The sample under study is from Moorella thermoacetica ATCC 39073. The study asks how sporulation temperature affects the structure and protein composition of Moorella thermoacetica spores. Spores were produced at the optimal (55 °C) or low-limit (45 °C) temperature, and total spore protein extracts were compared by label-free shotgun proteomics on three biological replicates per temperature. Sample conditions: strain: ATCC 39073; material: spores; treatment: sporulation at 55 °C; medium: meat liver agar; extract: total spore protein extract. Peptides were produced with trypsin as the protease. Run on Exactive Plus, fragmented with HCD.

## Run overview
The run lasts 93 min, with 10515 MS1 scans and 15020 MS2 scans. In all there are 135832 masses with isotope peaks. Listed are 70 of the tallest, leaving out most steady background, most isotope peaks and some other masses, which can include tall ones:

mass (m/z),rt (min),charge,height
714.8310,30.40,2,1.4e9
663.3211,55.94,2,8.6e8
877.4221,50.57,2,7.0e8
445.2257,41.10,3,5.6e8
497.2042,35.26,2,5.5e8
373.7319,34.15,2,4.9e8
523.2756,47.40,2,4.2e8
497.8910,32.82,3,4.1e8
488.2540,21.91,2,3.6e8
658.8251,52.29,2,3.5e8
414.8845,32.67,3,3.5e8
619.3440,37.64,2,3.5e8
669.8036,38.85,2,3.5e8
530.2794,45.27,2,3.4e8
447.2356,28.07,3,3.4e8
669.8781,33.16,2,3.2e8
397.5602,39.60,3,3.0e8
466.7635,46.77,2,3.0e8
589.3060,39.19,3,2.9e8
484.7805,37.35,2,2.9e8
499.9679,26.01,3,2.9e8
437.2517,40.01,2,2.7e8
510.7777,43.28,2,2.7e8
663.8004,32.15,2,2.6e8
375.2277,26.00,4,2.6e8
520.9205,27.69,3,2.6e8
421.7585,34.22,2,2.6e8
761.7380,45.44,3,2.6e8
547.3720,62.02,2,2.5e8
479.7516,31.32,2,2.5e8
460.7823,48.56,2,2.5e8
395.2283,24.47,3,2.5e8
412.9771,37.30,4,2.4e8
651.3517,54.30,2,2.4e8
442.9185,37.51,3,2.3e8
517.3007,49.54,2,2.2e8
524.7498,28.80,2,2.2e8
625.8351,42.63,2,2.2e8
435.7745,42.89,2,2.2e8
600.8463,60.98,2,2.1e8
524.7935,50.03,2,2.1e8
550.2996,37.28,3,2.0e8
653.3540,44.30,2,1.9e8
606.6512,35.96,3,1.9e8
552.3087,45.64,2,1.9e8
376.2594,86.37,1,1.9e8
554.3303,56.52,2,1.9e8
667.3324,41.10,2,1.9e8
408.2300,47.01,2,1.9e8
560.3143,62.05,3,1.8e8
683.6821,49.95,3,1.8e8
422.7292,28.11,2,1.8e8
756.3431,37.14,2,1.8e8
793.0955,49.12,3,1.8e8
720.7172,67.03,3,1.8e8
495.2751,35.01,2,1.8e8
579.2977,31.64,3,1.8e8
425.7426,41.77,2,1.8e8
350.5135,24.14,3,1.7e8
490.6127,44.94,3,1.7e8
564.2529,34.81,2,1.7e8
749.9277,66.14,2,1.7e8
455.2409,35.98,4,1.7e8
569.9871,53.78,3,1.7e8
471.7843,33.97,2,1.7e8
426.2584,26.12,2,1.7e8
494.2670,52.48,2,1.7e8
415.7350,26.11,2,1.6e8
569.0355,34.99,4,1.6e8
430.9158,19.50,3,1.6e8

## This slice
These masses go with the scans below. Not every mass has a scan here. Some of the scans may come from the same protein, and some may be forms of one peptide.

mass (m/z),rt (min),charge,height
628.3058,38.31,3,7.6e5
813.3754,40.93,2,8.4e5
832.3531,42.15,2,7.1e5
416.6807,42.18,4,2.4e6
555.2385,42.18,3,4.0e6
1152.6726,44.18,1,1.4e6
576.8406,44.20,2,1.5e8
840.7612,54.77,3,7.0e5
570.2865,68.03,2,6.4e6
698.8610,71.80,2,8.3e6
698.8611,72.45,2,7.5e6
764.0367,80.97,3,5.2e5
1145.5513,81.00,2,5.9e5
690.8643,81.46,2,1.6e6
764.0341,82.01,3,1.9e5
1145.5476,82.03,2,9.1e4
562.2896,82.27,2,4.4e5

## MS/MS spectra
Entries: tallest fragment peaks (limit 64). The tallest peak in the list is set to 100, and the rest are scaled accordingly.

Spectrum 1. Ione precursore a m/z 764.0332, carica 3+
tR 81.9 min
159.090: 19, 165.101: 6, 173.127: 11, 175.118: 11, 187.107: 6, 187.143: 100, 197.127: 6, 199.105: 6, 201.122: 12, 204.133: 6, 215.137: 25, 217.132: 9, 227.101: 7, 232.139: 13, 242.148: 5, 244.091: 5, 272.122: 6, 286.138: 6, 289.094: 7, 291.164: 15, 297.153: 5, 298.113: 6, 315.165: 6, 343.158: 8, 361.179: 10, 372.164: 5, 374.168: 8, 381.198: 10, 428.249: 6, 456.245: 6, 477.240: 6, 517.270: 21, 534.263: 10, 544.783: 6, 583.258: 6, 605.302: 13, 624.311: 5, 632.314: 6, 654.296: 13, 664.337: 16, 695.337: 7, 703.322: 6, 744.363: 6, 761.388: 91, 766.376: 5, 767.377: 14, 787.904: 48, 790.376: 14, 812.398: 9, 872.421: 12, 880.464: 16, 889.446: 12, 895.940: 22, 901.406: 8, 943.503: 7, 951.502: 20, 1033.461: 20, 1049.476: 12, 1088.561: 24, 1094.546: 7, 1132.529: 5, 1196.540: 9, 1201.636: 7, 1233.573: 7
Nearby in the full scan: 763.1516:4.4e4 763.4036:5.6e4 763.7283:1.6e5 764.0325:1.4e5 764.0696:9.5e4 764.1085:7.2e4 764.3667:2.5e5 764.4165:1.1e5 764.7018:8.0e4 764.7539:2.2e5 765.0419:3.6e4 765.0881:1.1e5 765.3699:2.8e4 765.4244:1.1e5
Hits:
1. ADGVIYFSLQFC[Carbamidomethyl]QPFGVEGR - firm
Source protein: 2-hydroxyglutaryl-CoA dehydratase, D-component (Moth_1418, Q2RIK8)
Ions assigned: 761.39 (y7), 517.27 (y5), 664.34 (y6), 232.14 (y2), 654.30 (y11-NH3^2), 872.42 (y8-NH3), 1049.48 (y9), 889.45 (y8), 175.12 (y1), 361.18 (y3), 381.20 (y7^2), 1196.54 (y10), 343.16 (b4), 1094.55 (b10), 456.25 (b5), 286.14 (internal-GVE), 428.25 (a5), 272.12 (internal-DGV), 744.36 (y7-NH3), 315.17 (a4), 244.09 (b3), 766.38 (b7)

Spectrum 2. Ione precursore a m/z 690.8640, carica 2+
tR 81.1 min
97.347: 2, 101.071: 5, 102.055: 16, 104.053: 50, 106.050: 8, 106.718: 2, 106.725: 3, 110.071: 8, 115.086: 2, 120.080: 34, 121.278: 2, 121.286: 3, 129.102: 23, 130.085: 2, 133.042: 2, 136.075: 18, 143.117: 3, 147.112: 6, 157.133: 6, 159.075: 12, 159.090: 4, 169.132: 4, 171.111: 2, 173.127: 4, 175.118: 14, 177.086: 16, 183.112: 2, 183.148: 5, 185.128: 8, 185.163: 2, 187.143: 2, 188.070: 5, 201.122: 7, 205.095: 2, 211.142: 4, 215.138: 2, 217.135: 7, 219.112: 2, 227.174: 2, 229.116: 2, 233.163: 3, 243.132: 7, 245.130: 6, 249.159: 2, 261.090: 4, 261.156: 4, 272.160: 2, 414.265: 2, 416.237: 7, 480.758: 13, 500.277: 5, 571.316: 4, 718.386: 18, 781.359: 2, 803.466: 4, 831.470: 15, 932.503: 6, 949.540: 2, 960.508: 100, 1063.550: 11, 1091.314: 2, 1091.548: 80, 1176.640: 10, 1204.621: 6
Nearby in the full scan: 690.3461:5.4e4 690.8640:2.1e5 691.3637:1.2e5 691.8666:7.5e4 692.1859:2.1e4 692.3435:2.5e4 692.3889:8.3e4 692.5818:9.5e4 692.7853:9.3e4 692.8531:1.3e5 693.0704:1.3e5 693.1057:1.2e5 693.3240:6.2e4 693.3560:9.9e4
Hits:
1. TRIEAFLEMIAS - firm
Source protein: 2-hydroxyglutaryl-CoA dehydratase, D-component (Moth_1418, Q2RIK8)
Ions assigned: 960.51 (b8), 1091.55 (b9), 104.05 (M immonium), 120.08 (F immonium), 718.39 (b6), 102.06 (E immonium), 177.09 (y2), 831.47 (b7), 480.76 (b8^2), 159.08 (y2-H2O), 1063.55 (a9), 1176.64 (a10), 185.13 (internal-IA), 106.05 (y1), 217.14 (internal-MI-CO), 243.13 (internal-IE), 416.24 (b7^2), 245.13 (internal-MI), 1204.62 (b10), 157.13 (internal-IA-CO), 500.28 (b4), 261.09 (internal-EM), 803.47 (a7), 571.32 (b5), 261.16 (internal-FL), 233.16 (internal-FL-CO), 215.14 (internal-IE-CO), 272.16 (y3-H2O), 219.11 (internal-AF)

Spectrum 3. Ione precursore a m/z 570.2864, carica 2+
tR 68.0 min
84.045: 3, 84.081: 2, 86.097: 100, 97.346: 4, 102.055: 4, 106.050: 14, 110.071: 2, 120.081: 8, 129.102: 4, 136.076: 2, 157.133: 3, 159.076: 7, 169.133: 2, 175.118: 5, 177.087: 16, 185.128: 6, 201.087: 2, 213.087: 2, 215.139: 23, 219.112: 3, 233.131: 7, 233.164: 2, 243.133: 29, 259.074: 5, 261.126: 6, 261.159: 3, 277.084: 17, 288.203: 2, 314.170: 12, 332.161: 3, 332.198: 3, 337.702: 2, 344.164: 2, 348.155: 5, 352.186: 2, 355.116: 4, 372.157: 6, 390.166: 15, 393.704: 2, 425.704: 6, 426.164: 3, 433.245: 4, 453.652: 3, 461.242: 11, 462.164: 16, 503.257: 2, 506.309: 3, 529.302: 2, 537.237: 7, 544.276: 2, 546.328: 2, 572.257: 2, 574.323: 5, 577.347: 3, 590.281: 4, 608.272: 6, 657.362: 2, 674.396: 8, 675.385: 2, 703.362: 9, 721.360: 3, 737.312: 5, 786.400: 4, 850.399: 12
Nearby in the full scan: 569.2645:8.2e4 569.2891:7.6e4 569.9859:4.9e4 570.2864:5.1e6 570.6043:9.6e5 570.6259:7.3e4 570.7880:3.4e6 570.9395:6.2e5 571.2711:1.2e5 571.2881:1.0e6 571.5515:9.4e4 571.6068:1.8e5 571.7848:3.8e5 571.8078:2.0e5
Against scan 2, this peptide measures about 241.16 Da lighter. The peaks in common include scan 2's y1 and y2. Moved by the same mass: that scan's b9 to 850.40 (b7 here).
Hits:
1. IEAFLEM[Oxidation]IAS - firm
Source protein: 2-hydroxyglutaryl-CoA dehydratase, D-component (Moth_1418, Q2RIK8)
Ions assigned: 86.10 (L/I immonium), 243.13 (b2), 215.14 (a2), 277.08 (internal-EM[Oxidation]), 177.09 (y2), 390.17 (internal-LEM[Oxidation]), 106.05 (y1), 314.17 (b3), 850.40 (b7), 461.24 (b4), 703.36 (b6), 120.08 (F immonium), 537.24 (internal-FLEM[Oxidation]), 233.13 (internal-M[Oxidation]I-CO), 159.08 (y2-H2O), 372.16 (internal-LEM[Oxidation]-H2O), 185.13 (internal-IA), 261.13 (internal-M[Oxidation]I), 574.32 (b5), 259.07 (internal-EM[Oxidation]-H2O), 348.16 (internal-EAF), 433.25 (a4), 786.40 (b7-CH4SO), 102.06 (E immonium), 157.13 (internal-IA-CO), 261.16 (internal-FL), 332.16 (internal-M[Oxidation]IA), 219.11 (internal-AF), 332.20 (internal-AFL), 84.05 (E-H2O immonium), 546.33 (a5), 233.16 (internal-FL-CO), 201.09 (internal-EA)

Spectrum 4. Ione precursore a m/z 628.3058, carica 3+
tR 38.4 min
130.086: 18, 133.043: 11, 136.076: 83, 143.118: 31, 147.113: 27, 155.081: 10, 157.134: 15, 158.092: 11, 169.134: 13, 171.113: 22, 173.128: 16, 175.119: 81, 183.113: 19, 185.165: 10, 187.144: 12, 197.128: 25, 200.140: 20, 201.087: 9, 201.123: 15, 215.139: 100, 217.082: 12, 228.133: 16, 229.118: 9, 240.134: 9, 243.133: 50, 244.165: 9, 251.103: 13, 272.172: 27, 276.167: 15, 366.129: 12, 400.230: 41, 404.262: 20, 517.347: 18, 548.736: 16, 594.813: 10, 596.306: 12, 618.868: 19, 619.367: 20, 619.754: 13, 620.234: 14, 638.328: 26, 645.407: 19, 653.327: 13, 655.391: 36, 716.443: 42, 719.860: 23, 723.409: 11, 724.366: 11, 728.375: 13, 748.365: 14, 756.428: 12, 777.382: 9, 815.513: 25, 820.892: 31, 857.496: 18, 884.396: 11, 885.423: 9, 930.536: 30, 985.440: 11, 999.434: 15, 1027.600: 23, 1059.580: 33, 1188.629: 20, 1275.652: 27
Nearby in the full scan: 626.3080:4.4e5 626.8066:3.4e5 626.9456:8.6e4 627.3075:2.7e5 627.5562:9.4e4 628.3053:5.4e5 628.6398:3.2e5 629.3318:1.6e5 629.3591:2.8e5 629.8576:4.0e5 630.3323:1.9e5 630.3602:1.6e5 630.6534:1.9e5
Hits:
1. LESDYSEEDVAQLKTR - firm
Source protein: 2-hydroxyglutaryl-CoA dehydratase, D-component (Moth_1418, Q2RIK8)
Ions assigned: 215.14 (a2), 136.08 (Y immonium), 175.12 (y1), 243.13 (b2), 716.44 (y6), 1059.58 (y9), 820.89 (y14^2), 143.12 (internal-VA-CO), 930.54 (y8), 1275.65 (y11), 638.33 (y11^2), 815.51 (y7), 719.86 (y12^2), 171.11 (internal-VA), 404.26 (y3), 1188.63 (y10), 645.41 (y5), 517.35 (y4), 276.17 (y2), 251.10 (internal-YS), 366.13 (internal-SDY), 217.08 (internal-ES), 158.09 (y1-NH3), 594.81 (y10^2), 777.38 (y13^2), 885.42 (y15^2)

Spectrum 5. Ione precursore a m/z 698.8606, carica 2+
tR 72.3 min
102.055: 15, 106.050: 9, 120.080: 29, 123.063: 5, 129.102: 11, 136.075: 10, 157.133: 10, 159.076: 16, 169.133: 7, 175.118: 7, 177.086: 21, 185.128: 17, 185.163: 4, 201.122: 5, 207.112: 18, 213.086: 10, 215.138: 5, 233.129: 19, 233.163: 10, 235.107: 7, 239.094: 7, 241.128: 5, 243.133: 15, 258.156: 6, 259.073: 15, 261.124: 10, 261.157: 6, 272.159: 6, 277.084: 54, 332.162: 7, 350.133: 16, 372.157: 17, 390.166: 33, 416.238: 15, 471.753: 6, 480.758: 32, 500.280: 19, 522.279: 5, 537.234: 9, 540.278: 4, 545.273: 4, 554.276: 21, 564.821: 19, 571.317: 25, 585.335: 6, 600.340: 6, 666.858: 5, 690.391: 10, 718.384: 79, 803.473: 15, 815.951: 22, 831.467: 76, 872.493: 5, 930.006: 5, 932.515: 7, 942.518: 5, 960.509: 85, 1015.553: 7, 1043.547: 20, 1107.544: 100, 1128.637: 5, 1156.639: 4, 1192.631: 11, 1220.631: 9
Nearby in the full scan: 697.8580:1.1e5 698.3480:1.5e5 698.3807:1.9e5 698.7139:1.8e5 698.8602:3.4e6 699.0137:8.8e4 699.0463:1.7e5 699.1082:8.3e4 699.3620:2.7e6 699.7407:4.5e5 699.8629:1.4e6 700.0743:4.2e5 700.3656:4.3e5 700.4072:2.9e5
Compared with scan 2, this peptide measures about 15.99 Da heavier. Shared peaks include scan 2's b5, b6, b7, b7^2, b8, b8^2, y1 and y2. Shifted by that mass: that scan's b9 to 1107.54, b10 to 1220.63.
Hits:
1. TRIEAFLEM[Oxidation]IAS - firm
Source protein: 2-hydroxyglutaryl-CoA dehydratase, D-component (Moth_1418, Q2RIK8)
Ions assigned: 1107.54 (b9), 960.51 (b8), 718.38 (b6), 831.47 (b7), 277.08 (internal-EM[Oxidation]), 390.17 (internal-LEM[Oxidation]), 480.76 (b8^2), 120.08 (F immonium), 571.32 (b5), 554.28 (b9^2), 177.09 (y2), 1043.55 (b9-CH4SO), 233.13 (internal-M[Oxidation]I-CO), 500.28 (b4), 372.16 (internal-LEM[Oxidation]-H2O), 185.13 (internal-IA), 159.08 (y2-H2O), 259.07 (internal-EM[Oxidation]-H2O), 416.24 (b7^2), 803.47 (a7), 102.06 (E immonium), 243.13 (internal-IE), 1192.63 (a10), 261.12 (internal-M[Oxidation]I), 690.39 (a6), 233.16 (internal-FL-CO), 157.13 (internal-IA-CO), 106.05 (y1), 1220.63 (b10), 537.23 (internal-FLEM[Oxidation]), 332.16 (internal-M[Oxidation]IA), 932.52 (a8), 258.16 (b2), 272.16 (y3-H2O), 261.16 (internal-FL), 471.75 (b8-H2O^2), 666.86 (parent-CH4SO^2), 215.14 (internal-IE-CO), 241.13 (b2-NH3), 545.27 (b9-H2O^2)

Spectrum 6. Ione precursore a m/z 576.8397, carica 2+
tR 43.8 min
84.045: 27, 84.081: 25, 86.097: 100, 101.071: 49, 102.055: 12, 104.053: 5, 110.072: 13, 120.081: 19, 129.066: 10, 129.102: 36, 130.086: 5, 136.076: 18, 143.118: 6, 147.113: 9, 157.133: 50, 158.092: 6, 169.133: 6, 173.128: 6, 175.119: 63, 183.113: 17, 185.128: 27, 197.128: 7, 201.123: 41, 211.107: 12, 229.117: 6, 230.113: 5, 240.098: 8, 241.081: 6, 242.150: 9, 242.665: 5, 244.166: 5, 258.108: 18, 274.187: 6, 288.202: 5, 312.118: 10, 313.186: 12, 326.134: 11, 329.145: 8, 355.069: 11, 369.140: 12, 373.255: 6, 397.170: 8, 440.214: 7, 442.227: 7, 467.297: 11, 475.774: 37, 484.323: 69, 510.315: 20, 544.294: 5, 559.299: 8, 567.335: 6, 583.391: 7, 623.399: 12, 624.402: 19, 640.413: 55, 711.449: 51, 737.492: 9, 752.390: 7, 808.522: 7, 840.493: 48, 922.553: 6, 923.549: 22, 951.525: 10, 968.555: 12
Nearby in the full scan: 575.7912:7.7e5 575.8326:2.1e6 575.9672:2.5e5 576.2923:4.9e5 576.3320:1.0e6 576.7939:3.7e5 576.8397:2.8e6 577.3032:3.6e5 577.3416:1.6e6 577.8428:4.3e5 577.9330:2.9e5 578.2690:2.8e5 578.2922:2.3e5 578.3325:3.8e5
Hits:
1. ALQEAGVPVLR - firm
Source protein: 2-hydroxyglutaryl-CoA dehydratase, D-component (Moth_1418, Q2RIK8)
Ions assigned: 86.10 (L/I immonium), 484.32 (y4), 175.12 (y1), 640.41 (y6), 711.45 (y7), 157.13 (a2), 101.07 (Q immonium), 840.49 (y8), 475.77 (y9-H2O^2), 185.13 (b2), 84.05 (E-H2O immonium), 258.11 (internal-QE), 968.56 (y9), 313.19 (b3), 102.06 (E immonium), 467.30 (y4-NH3), 129.07 (internal-AG), 951.53 (y9-NH3), 242.15 (internal-LQ), 329.15 (internal-QEA), 240.10 (internal-QE-H2O), 197.13 (internal-VP), 583.39 (y5), 442.23 (b4), 169.13 (internal-VP-CO), 158.09 (y1-NH3), 230.11 (internal-QE-CO), 288.20 (y2)

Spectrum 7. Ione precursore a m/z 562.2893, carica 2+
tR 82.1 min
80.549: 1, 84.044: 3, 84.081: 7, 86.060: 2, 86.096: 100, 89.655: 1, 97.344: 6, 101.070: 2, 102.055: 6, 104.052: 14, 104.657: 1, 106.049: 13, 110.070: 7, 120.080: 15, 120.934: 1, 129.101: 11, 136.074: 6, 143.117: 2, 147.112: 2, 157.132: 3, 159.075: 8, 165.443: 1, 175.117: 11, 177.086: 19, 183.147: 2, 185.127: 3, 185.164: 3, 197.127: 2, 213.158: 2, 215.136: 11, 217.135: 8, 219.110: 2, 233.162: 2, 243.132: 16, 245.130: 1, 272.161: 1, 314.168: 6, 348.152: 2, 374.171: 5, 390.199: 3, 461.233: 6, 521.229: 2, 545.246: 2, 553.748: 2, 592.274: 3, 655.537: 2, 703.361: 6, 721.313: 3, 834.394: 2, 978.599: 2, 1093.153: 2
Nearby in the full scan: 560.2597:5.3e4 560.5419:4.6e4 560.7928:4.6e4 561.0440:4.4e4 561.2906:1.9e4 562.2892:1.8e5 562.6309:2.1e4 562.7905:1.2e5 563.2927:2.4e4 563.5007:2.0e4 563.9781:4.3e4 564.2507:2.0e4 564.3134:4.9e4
Compared with scan 3, this peptide measures about 15.99 Da lighter. The peaks in common include that scan's b2, b3, b4, b6, y1 and y2. Moved by the same mass: scan 3's b7 to 834.39.
Hits:
1. IEAFLEMIAS - firm
Source protein: 2-hydroxyglutaryl-CoA dehydratase, D-component (Moth_1418, Q2RIK8)
Ions assigned: 86.10 (L/I immonium), 177.09 (y2), 243.13 (b2), 120.08 (F immonium), 104.05 (M immonium), 106.05 (y1), 215.14 (a2), 159.08 (y2-H2O), 217.14 (internal-MI-CO), 102.06 (E immonium), 314.17 (b3), 461.23 (b4), 703.36 (b6), 374.17 (internal-LEM), 84.04 (E-H2O immonium), 390.20 (internal-FLE), 185.13 (internal-IA), 157.13 (internal-IA-CO), 219.11 (internal-AF), 348.15 (internal-EAF), 834.39 (b7), 245.13 (internal-MI), 272.16 (y3-H2O)

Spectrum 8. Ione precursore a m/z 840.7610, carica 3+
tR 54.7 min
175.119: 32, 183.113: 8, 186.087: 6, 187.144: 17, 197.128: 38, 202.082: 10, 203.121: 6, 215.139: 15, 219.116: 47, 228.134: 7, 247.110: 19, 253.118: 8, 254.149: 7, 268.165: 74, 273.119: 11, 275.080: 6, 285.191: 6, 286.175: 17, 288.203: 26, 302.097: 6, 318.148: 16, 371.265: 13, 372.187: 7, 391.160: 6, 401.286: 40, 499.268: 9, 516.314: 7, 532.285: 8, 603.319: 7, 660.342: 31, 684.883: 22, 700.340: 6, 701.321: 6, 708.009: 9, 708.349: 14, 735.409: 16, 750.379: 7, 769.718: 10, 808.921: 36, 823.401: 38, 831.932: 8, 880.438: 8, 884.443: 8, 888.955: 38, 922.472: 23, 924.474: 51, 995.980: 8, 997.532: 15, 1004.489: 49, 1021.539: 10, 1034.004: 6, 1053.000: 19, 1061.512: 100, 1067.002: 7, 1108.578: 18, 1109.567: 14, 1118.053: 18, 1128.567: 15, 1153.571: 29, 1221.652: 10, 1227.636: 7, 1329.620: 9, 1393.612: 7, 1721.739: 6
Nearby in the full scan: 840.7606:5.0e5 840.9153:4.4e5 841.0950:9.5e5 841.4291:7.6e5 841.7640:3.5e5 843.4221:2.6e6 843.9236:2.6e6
Hits:
1. LTAINC[Carbamidomethyl]AC[Carbamidomethyl]FTPNKERVEDILR - firm
Source protein: 2-hydroxyglutaryl-CoA dehydratase, D-component (Moth_1418, Q2RIK8)
Ions assigned: 1061.51 (y17^2), 268.17 (b3-H2O), 924.47 (y15^2), 1004.49 (y16^2), 401.29 (y3), 197.13 (b2-H2O), 888.96 (y14^2), 175.12 (y1), 1153.57 (y19^2), 288.20 (y2), 684.88 (y11^2), 1053.00 (y17-NH3^2), 1118.05 (y18^2), 187.14 (a2), 286.18 (b3), 735.41 (y12^2), 215.14 (b2), 995.98 (y16-NH3^2), 880.44 (y14-NH3^2), 516.31 (y4), 228.13 (internal-IN), 372.19 (internal-NKE), 275.08 (internal-NC[Carbamidomethyl])

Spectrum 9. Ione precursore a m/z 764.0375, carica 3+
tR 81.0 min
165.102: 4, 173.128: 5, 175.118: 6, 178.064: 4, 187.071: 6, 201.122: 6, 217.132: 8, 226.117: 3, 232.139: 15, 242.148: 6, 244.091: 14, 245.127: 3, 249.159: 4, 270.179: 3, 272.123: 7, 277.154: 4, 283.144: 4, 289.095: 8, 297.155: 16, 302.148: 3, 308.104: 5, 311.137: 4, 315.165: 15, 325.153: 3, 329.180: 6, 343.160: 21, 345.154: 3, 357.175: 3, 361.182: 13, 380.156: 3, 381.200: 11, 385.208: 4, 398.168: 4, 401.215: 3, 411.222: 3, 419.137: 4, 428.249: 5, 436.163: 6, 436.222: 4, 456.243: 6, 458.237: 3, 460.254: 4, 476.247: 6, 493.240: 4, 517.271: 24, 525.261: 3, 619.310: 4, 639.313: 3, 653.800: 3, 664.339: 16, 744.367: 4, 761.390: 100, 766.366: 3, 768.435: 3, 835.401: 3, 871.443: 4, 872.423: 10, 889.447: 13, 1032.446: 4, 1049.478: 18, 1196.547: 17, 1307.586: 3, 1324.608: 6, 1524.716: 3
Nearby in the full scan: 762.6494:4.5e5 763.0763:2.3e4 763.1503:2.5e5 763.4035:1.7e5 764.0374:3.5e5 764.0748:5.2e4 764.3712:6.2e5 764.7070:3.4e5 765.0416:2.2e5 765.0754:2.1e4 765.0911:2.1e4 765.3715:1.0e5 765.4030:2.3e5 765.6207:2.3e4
Same precursor as scan 1. Shared peaks include scan 1's y3, y5, y6, y7, y7^2, y8, y9 and y10.
Hits:
1. ADGVIYFSLQFC[Carbamidomethyl]QPFGVEGR - firm
Source protein: 2-hydroxyglutaryl-CoA dehydratase, D-component (Moth_1418, Q2RIK8)
Ions assigned: 761.39 (y7), 517.27 (y5), 343.16 (b4), 1049.48 (y9), 1196.55 (y10), 664.34 (y6), 315.17 (a4), 232.14 (y2), 244.09 (b3), 361.18 (y3), 889.45 (y8), 381.20 (y7^2), 872.42 (y8-NH3), 289.10 (internal-C[Carbamidomethyl]Q), 217.13 (internal-PF-CO), 272.12 (internal-DGV), 476.25 (internal-FSLQ), 242.15 (internal-LQ), 175.12 (y1), 201.12 (internal-SL), 329.18 (internal-SLQ), 1324.61 (y11), 187.07 (b2), 436.16 (internal-QFC[Carbamidomethyl]), 456.24 (b5), 308.10 (internal-FC[Carbamidomethyl]), 173.13 (internal-SL-CO), 428.25 (a5), 277.15 (internal-IY), 249.16 (internal-IY-CO), 283.14 (internal-YF-CO), 311.14 (internal-YF), 460.25 (y4), 871.44 (y8-H2O), 744.37 (y7-NH3), 436.22 (y8-H2O^2), 619.31 (b6), 385.21 (internal-DGVI), 1032.45 (y9-NH3), 398.17 (internal-YFS), 380.16 (internal-YFS-H2O), 270.18 (internal-GVI), 325.15 (b4-H2O), 1307.59 (y11-NH3), 1524.72 (y13), 653.80 (y11-H2O^2), 245.13 (internal-PF), 302.15 (internal-PFG), 835.40 (b8-H2O), 226.12 (internal-QP), 401.22 (internal-PFGV)

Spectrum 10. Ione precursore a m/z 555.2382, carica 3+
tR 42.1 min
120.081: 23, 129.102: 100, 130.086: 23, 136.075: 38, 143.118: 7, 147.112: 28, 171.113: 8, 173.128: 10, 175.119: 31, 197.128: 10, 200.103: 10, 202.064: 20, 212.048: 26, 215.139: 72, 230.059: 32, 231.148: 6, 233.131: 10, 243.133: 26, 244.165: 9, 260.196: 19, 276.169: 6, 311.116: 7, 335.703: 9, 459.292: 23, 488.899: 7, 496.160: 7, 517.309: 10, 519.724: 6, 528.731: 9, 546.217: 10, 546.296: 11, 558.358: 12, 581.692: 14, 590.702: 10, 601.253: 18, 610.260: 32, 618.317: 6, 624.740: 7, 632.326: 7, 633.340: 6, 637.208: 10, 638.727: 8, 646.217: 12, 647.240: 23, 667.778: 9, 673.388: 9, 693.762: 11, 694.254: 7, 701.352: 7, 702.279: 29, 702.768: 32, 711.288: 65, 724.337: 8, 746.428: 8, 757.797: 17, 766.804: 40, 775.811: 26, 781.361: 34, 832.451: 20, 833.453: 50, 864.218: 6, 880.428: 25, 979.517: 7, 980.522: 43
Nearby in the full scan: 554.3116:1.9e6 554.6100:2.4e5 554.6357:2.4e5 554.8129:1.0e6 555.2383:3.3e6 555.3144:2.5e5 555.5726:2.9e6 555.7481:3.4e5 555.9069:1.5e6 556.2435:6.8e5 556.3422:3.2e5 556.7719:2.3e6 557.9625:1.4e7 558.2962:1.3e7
Relative to scan 4, this peptide measures about 219.20 Da lighter. Recurring here: scan 4's b2. Moved by the same mass, divided by the ion's charge: that scan's y11^2 to 528.73 (y9^2 here), y12^2 to 610.26 (y10^2 here), y13^2 to 667.78 (y11^2 here), y14^2 to 711.29 (y12^2 here), y15^2 to 775.81 (y13^2 here).
Hits:
1. LESDYSEEDVAQLK with a calcium ion in place of two protons (+37.947 Da) (unlocalised) - good
Source protein: 2-hydroxyglutaryl-CoA dehydratase, D-component (Moth_1418, Q2RIK8)
Ions assigned: 129.10 (y1-H2O), 215.14 (a2), 711.29 (y12^2), 766.80 (y13-H2O^2), 136.08 (Y immonium), 610.26 (y10^2), 702.28 (y12-H2O^2), 147.11 (y1), 775.81 (y13^2), 243.13 (b2), 130.09 (y1-NH3), 459.29 (y4), 260.20 (y2), 601.25 (y10-H2O^2), 558.36 (y5), 200.10 (internal-AQ), 673.39 (y6), 528.73 (y9^2), 667.78 (y11^2), 171.11 (internal-VA), 143.12 (internal-VA-CO), 519.72 (y9-H2O^2)

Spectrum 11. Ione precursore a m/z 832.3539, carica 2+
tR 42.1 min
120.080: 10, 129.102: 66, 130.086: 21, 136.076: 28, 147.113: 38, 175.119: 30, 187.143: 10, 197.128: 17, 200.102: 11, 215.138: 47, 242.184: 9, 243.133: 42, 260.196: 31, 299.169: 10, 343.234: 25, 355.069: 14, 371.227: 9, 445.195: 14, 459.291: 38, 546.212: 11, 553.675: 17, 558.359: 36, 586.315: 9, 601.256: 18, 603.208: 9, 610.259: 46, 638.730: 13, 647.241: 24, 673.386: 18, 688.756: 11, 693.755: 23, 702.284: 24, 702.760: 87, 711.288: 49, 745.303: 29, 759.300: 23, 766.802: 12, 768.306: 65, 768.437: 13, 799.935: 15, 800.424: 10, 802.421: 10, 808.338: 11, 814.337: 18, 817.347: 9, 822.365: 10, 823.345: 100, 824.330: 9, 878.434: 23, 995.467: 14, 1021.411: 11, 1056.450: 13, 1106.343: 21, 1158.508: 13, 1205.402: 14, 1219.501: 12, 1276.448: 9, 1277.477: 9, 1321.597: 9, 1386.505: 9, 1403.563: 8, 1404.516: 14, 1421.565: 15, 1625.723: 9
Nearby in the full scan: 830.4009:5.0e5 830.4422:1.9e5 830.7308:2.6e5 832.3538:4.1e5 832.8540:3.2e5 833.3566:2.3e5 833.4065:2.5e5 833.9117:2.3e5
Same neutral mass as scan 10, in a different charge state and at about the same time. Recurring here: scan 10's b2, y1, y2, y4, y5, y6, y10^2 and y12^2.
Hits:
1. LESDYSEEDVAQLK plus a calcium ion in place of two protons (+37.947 Da), site not determined - good
Source protein: 2-hydroxyglutaryl-CoA dehydratase, D-component (Moth_1418, Q2RIK8)
Ions assigned: 823.35 (parent-H2O^2), 129.10 (y1-H2O), 711.29 (y12^2), 215.14 (a2), 610.26 (y10^2), 243.13 (b2), 147.11 (y1), 459.29 (y4), 558.36 (y5), 260.20 (y2), 136.08 (Y immonium), 702.28 (y12-H2O^2), 1106.34 (b9), 130.09 (y1-NH3), 673.39 (y6), 601.26 (y10-H2O^2), 1421.57 (y12), 1205.40 (b10), 445.20 (b4), 1404.52 (b12), 1056.45 (y9), 1219.50 (y10), 766.80 (y13-H2O^2), 200.10 (internal-AQ), 802.42 (y7), 299.17 (internal-VAQ), 242.18 (y2-H2O), 371.23 (y3-NH3), 1276.45 (b11), 1386.51 (b12-H2O), 1403.56 (y12-H2O)

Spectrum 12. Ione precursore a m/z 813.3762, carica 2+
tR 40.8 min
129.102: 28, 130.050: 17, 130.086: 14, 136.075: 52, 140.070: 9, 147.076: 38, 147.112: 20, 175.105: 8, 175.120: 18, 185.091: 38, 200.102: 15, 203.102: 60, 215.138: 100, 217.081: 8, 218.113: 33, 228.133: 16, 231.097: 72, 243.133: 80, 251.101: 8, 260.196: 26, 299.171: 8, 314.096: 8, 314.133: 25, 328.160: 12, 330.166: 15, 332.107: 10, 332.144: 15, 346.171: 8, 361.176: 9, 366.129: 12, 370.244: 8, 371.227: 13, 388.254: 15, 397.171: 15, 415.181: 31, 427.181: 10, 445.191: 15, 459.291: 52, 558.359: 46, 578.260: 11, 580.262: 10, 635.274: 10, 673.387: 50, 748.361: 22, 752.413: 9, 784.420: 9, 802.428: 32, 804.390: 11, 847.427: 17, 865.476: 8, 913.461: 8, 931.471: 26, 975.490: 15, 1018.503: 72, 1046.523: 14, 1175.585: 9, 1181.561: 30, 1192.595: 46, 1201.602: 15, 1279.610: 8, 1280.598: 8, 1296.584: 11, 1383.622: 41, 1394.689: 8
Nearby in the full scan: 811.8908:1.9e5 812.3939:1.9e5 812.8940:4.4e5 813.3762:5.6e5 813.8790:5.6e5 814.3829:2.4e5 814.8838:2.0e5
Compared with scan 10, this peptide measures about 37.95 Da lighter. The peaks in common include that scan's b2, y1, y2, y4, y5 and y6.
Hits:
1. LESDYSEEDVAQLK - good
Source protein: 2-hydroxyglutaryl-CoA dehydratase, D-component (Moth_1418, Q2RIK8)
Ions assigned: 215.14 (a2), 243.13 (b2), 1018.50 (y9), 136.08 (Y immonium), 459.29 (y4), 673.39 (y6), 558.36 (y5), 1383.62 (y12), 802.43 (y7), 415.18 (internal-EDVA), 1181.56 (y10), 129.10 (y1-H2O), 931.47 (y8), 260.20 (y2), 147.11 (y1), 388.25 (y3), 445.19 (b4), 200.10 (internal-AQ), 330.17 (b3), 130.09 (y1-NH3), 371.23 (y3-NH3), 366.13 (internal-SDY), 1296.58 (y11), 427.18 (b4-H2O), 332.11 (internal-ESD), 784.42 (y7-H2O), 251.10 (internal-YS), 370.24 (y3-H2O), 299.17 (internal-VAQ), 913.46 (y8-H2O), 314.10 (internal-ESD-H2O), 217.08 (internal-ES)

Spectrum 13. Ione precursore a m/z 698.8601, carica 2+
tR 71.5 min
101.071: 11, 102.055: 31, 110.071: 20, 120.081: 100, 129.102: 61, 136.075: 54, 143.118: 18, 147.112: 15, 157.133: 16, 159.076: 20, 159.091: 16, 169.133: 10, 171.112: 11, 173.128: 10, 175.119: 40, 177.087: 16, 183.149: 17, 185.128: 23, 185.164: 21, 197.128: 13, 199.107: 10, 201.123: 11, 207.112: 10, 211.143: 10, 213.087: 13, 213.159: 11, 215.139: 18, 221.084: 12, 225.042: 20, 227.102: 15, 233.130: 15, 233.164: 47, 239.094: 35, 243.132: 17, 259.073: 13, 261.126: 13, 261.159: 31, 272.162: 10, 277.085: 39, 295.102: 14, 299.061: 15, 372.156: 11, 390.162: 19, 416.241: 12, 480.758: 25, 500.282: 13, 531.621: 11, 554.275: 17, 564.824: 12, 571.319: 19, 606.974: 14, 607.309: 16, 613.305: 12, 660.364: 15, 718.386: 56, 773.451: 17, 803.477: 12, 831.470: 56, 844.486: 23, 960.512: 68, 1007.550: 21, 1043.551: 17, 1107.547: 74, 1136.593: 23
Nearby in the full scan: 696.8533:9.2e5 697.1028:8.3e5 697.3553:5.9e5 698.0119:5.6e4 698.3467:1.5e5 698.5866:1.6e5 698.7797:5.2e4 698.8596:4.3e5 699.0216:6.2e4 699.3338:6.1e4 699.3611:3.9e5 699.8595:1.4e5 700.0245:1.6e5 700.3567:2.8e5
The same precursor as scan 5. Shared peaks include that scan's b6, b7, b7^2, b8, b8^2, b9, b9^2 and y2.
Hits:
1. TRIEAFLEM[Oxidation]IAS - firm
Source protein: 2-hydroxyglutaryl-CoA dehydratase, D-component (Moth_1418, Q2RIK8)
Ions assigned: 120.08 (F immonium), 1107.55 (b9), 960.51 (b8), 718.39 (b6), 831.47 (b7), 102.06 (E immonium), 480.76 (b8^2), 159.08 (y2-H2O), 571.32 (b5), 1043.55 (b9-CH4SO), 554.28 (b9^2), 177.09 (y2), 500.28 (b4), 416.24 (b7^2), 803.48 (a7), 272.16 (y3-H2O)

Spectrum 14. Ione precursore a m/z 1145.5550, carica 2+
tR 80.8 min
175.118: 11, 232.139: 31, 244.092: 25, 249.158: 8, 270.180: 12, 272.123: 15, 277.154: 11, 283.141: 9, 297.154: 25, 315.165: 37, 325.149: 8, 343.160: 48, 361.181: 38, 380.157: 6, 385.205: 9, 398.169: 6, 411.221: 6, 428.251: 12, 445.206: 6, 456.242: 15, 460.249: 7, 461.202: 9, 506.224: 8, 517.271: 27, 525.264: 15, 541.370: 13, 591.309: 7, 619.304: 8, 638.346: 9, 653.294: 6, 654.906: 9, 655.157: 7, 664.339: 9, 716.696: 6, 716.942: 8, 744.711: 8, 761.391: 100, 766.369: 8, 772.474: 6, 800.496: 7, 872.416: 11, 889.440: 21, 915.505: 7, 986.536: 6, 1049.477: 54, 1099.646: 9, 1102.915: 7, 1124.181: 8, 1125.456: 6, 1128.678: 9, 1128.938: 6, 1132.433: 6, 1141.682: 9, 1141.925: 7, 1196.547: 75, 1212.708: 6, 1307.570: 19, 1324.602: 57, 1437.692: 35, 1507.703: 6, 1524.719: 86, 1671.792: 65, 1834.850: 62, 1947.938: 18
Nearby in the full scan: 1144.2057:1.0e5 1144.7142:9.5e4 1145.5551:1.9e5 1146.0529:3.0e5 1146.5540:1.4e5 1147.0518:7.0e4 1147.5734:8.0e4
The same neutral mass as scan 9, at another charge and at about the same time. Shared peaks include that scan's y5, y6, y7, y8, y9, y10, y11 and y13.
Hits:
1. ADGVIYFSLQFC[Carbamidomethyl]QPFGVEGR - firm
Source protein: 2-hydroxyglutaryl-CoA dehydratase, D-component (Moth_1418, Q2RIK8)
Ions assigned: 761.39 (y7), 1524.72 (y13), 1196.55 (y10), 1671.79 (y14), 1834.85 (y15), 1324.60 (y11), 1049.48 (y9), 343.16 (b4), 361.18 (y3), 315.17 (a4), 1437.69 (y12), 232.14 (y2), 517.27 (y5), 244.09 (b3), 889.44 (y8), 1307.57 (y11-NH3), 1947.94 (y16), 272.12 (internal-DGV), 456.24 (b5), 428.25 (a5), 270.18 (internal-GVI), 277.15 (internal-IY), 175.12 (y1), 872.42 (y8-NH3), 385.21 (internal-DGVI), 664.34 (y6), 619.30 (b6), 249.16 (internal-IY-CO), 766.37 (b7), 325.15 (b4-H2O), 591.31 (a6), 460.25 (y4), 380.16 (internal-YFS-H2O), 1507.70 (y13-NH3), 398.17 (internal-YFS)

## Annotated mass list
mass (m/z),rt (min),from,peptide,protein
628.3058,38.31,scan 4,LESDYSEEDVAQLKTR,"2-hydroxyglutaryl-CoA dehydratase, D-component (Q2RIK8)"
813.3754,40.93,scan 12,LESDYSEEDVAQLK,"2-hydroxyglutaryl-CoA dehydratase, D-component (Q2RIK8)"
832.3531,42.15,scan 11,LESDYSEEDVAQLK + a calcium ion in place of two protons (+37.947 Da) (site open),"2-hydroxyglutaryl-CoA dehydratase, D-component (Q2RIK8)"
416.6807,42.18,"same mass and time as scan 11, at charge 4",LESDYSEEDVAQLK with a calcium ion in place of two protons (+37.947 Da); the site is not settled,"2-hydroxyglutaryl-CoA dehydratase, D-component (Q2RIK8)"
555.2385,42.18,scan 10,LESDYSEEDVAQLK with a calcium ion in place of two protons (+37.947 Da); the site is not settled,"2-hydroxyglutaryl-CoA dehydratase, D-component (Q2RIK8)"
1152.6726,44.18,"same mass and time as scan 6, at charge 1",ALQEAGVPVLR,"2-hydroxyglutaryl-CoA dehydratase, D-component (Q2RIK8)"
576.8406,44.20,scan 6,ALQEAGVPVLR,"2-hydroxyglutaryl-CoA dehydratase, D-component (Q2RIK8)"
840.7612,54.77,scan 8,LTAINC[Carbamidomethyl]AC[Carbamidomethyl]FTPNKERVEDILR,"2-hydroxyglutaryl-CoA dehydratase, D-component (Q2RIK8)"
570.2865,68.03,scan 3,IEAFLEM[Oxidation]IAS,"2-hydroxyglutaryl-CoA dehydratase, D-component (Q2RIK8)"
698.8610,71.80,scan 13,TRIEAFLEM[Oxidation]IAS,"2-hydroxyglutaryl-CoA dehydratase, D-component (Q2RIK8)"
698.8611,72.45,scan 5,TRIEAFLEM[Oxidation]IAS,"2-hydroxyglutaryl-CoA dehydratase, D-component (Q2RIK8)"
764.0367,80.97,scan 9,ADGVIYFSLQFC[Carbamidomethyl]QPFGVEGR,"2-hydroxyglutaryl-CoA dehydratase, D-component (Q2RIK8)"
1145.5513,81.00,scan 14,ADGVIYFSLQFC[Carbamidomethyl]QPFGVEGR,"2-hydroxyglutaryl-CoA dehydratase, D-component (Q2RIK8)"
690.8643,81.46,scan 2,TRIEAFLEMIAS,"2-hydroxyglutaryl-CoA dehydratase, D-component (Q2RIK8)"
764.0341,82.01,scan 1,ADGVIYFSLQFC[Carbamidomethyl]QPFGVEGR,"2-hydroxyglutaryl-CoA dehydratase, D-component (Q2RIK8)"
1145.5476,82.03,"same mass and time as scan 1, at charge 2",ADGVIYFSLQFC[Carbamidomethyl]QPFGVEGR,"2-hydroxyglutaryl-CoA dehydratase, D-component (Q2RIK8)"
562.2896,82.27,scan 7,IEAFLEMIAS,"2-hydroxyglutaryl-CoA dehydratase, D-component (Q2RIK8)"

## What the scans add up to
- Scans 1, 2, 3, 4, 5, 6, 7, 8, 9, 10, 11, 12, 13 and 14: 7 peptides of 2-hydroxyglutaryl-CoA dehydratase, D-component (Moth_1418, Q2RIK8). These scans cover residues 349-369, 376-395 and 400-436 of its 436 residues.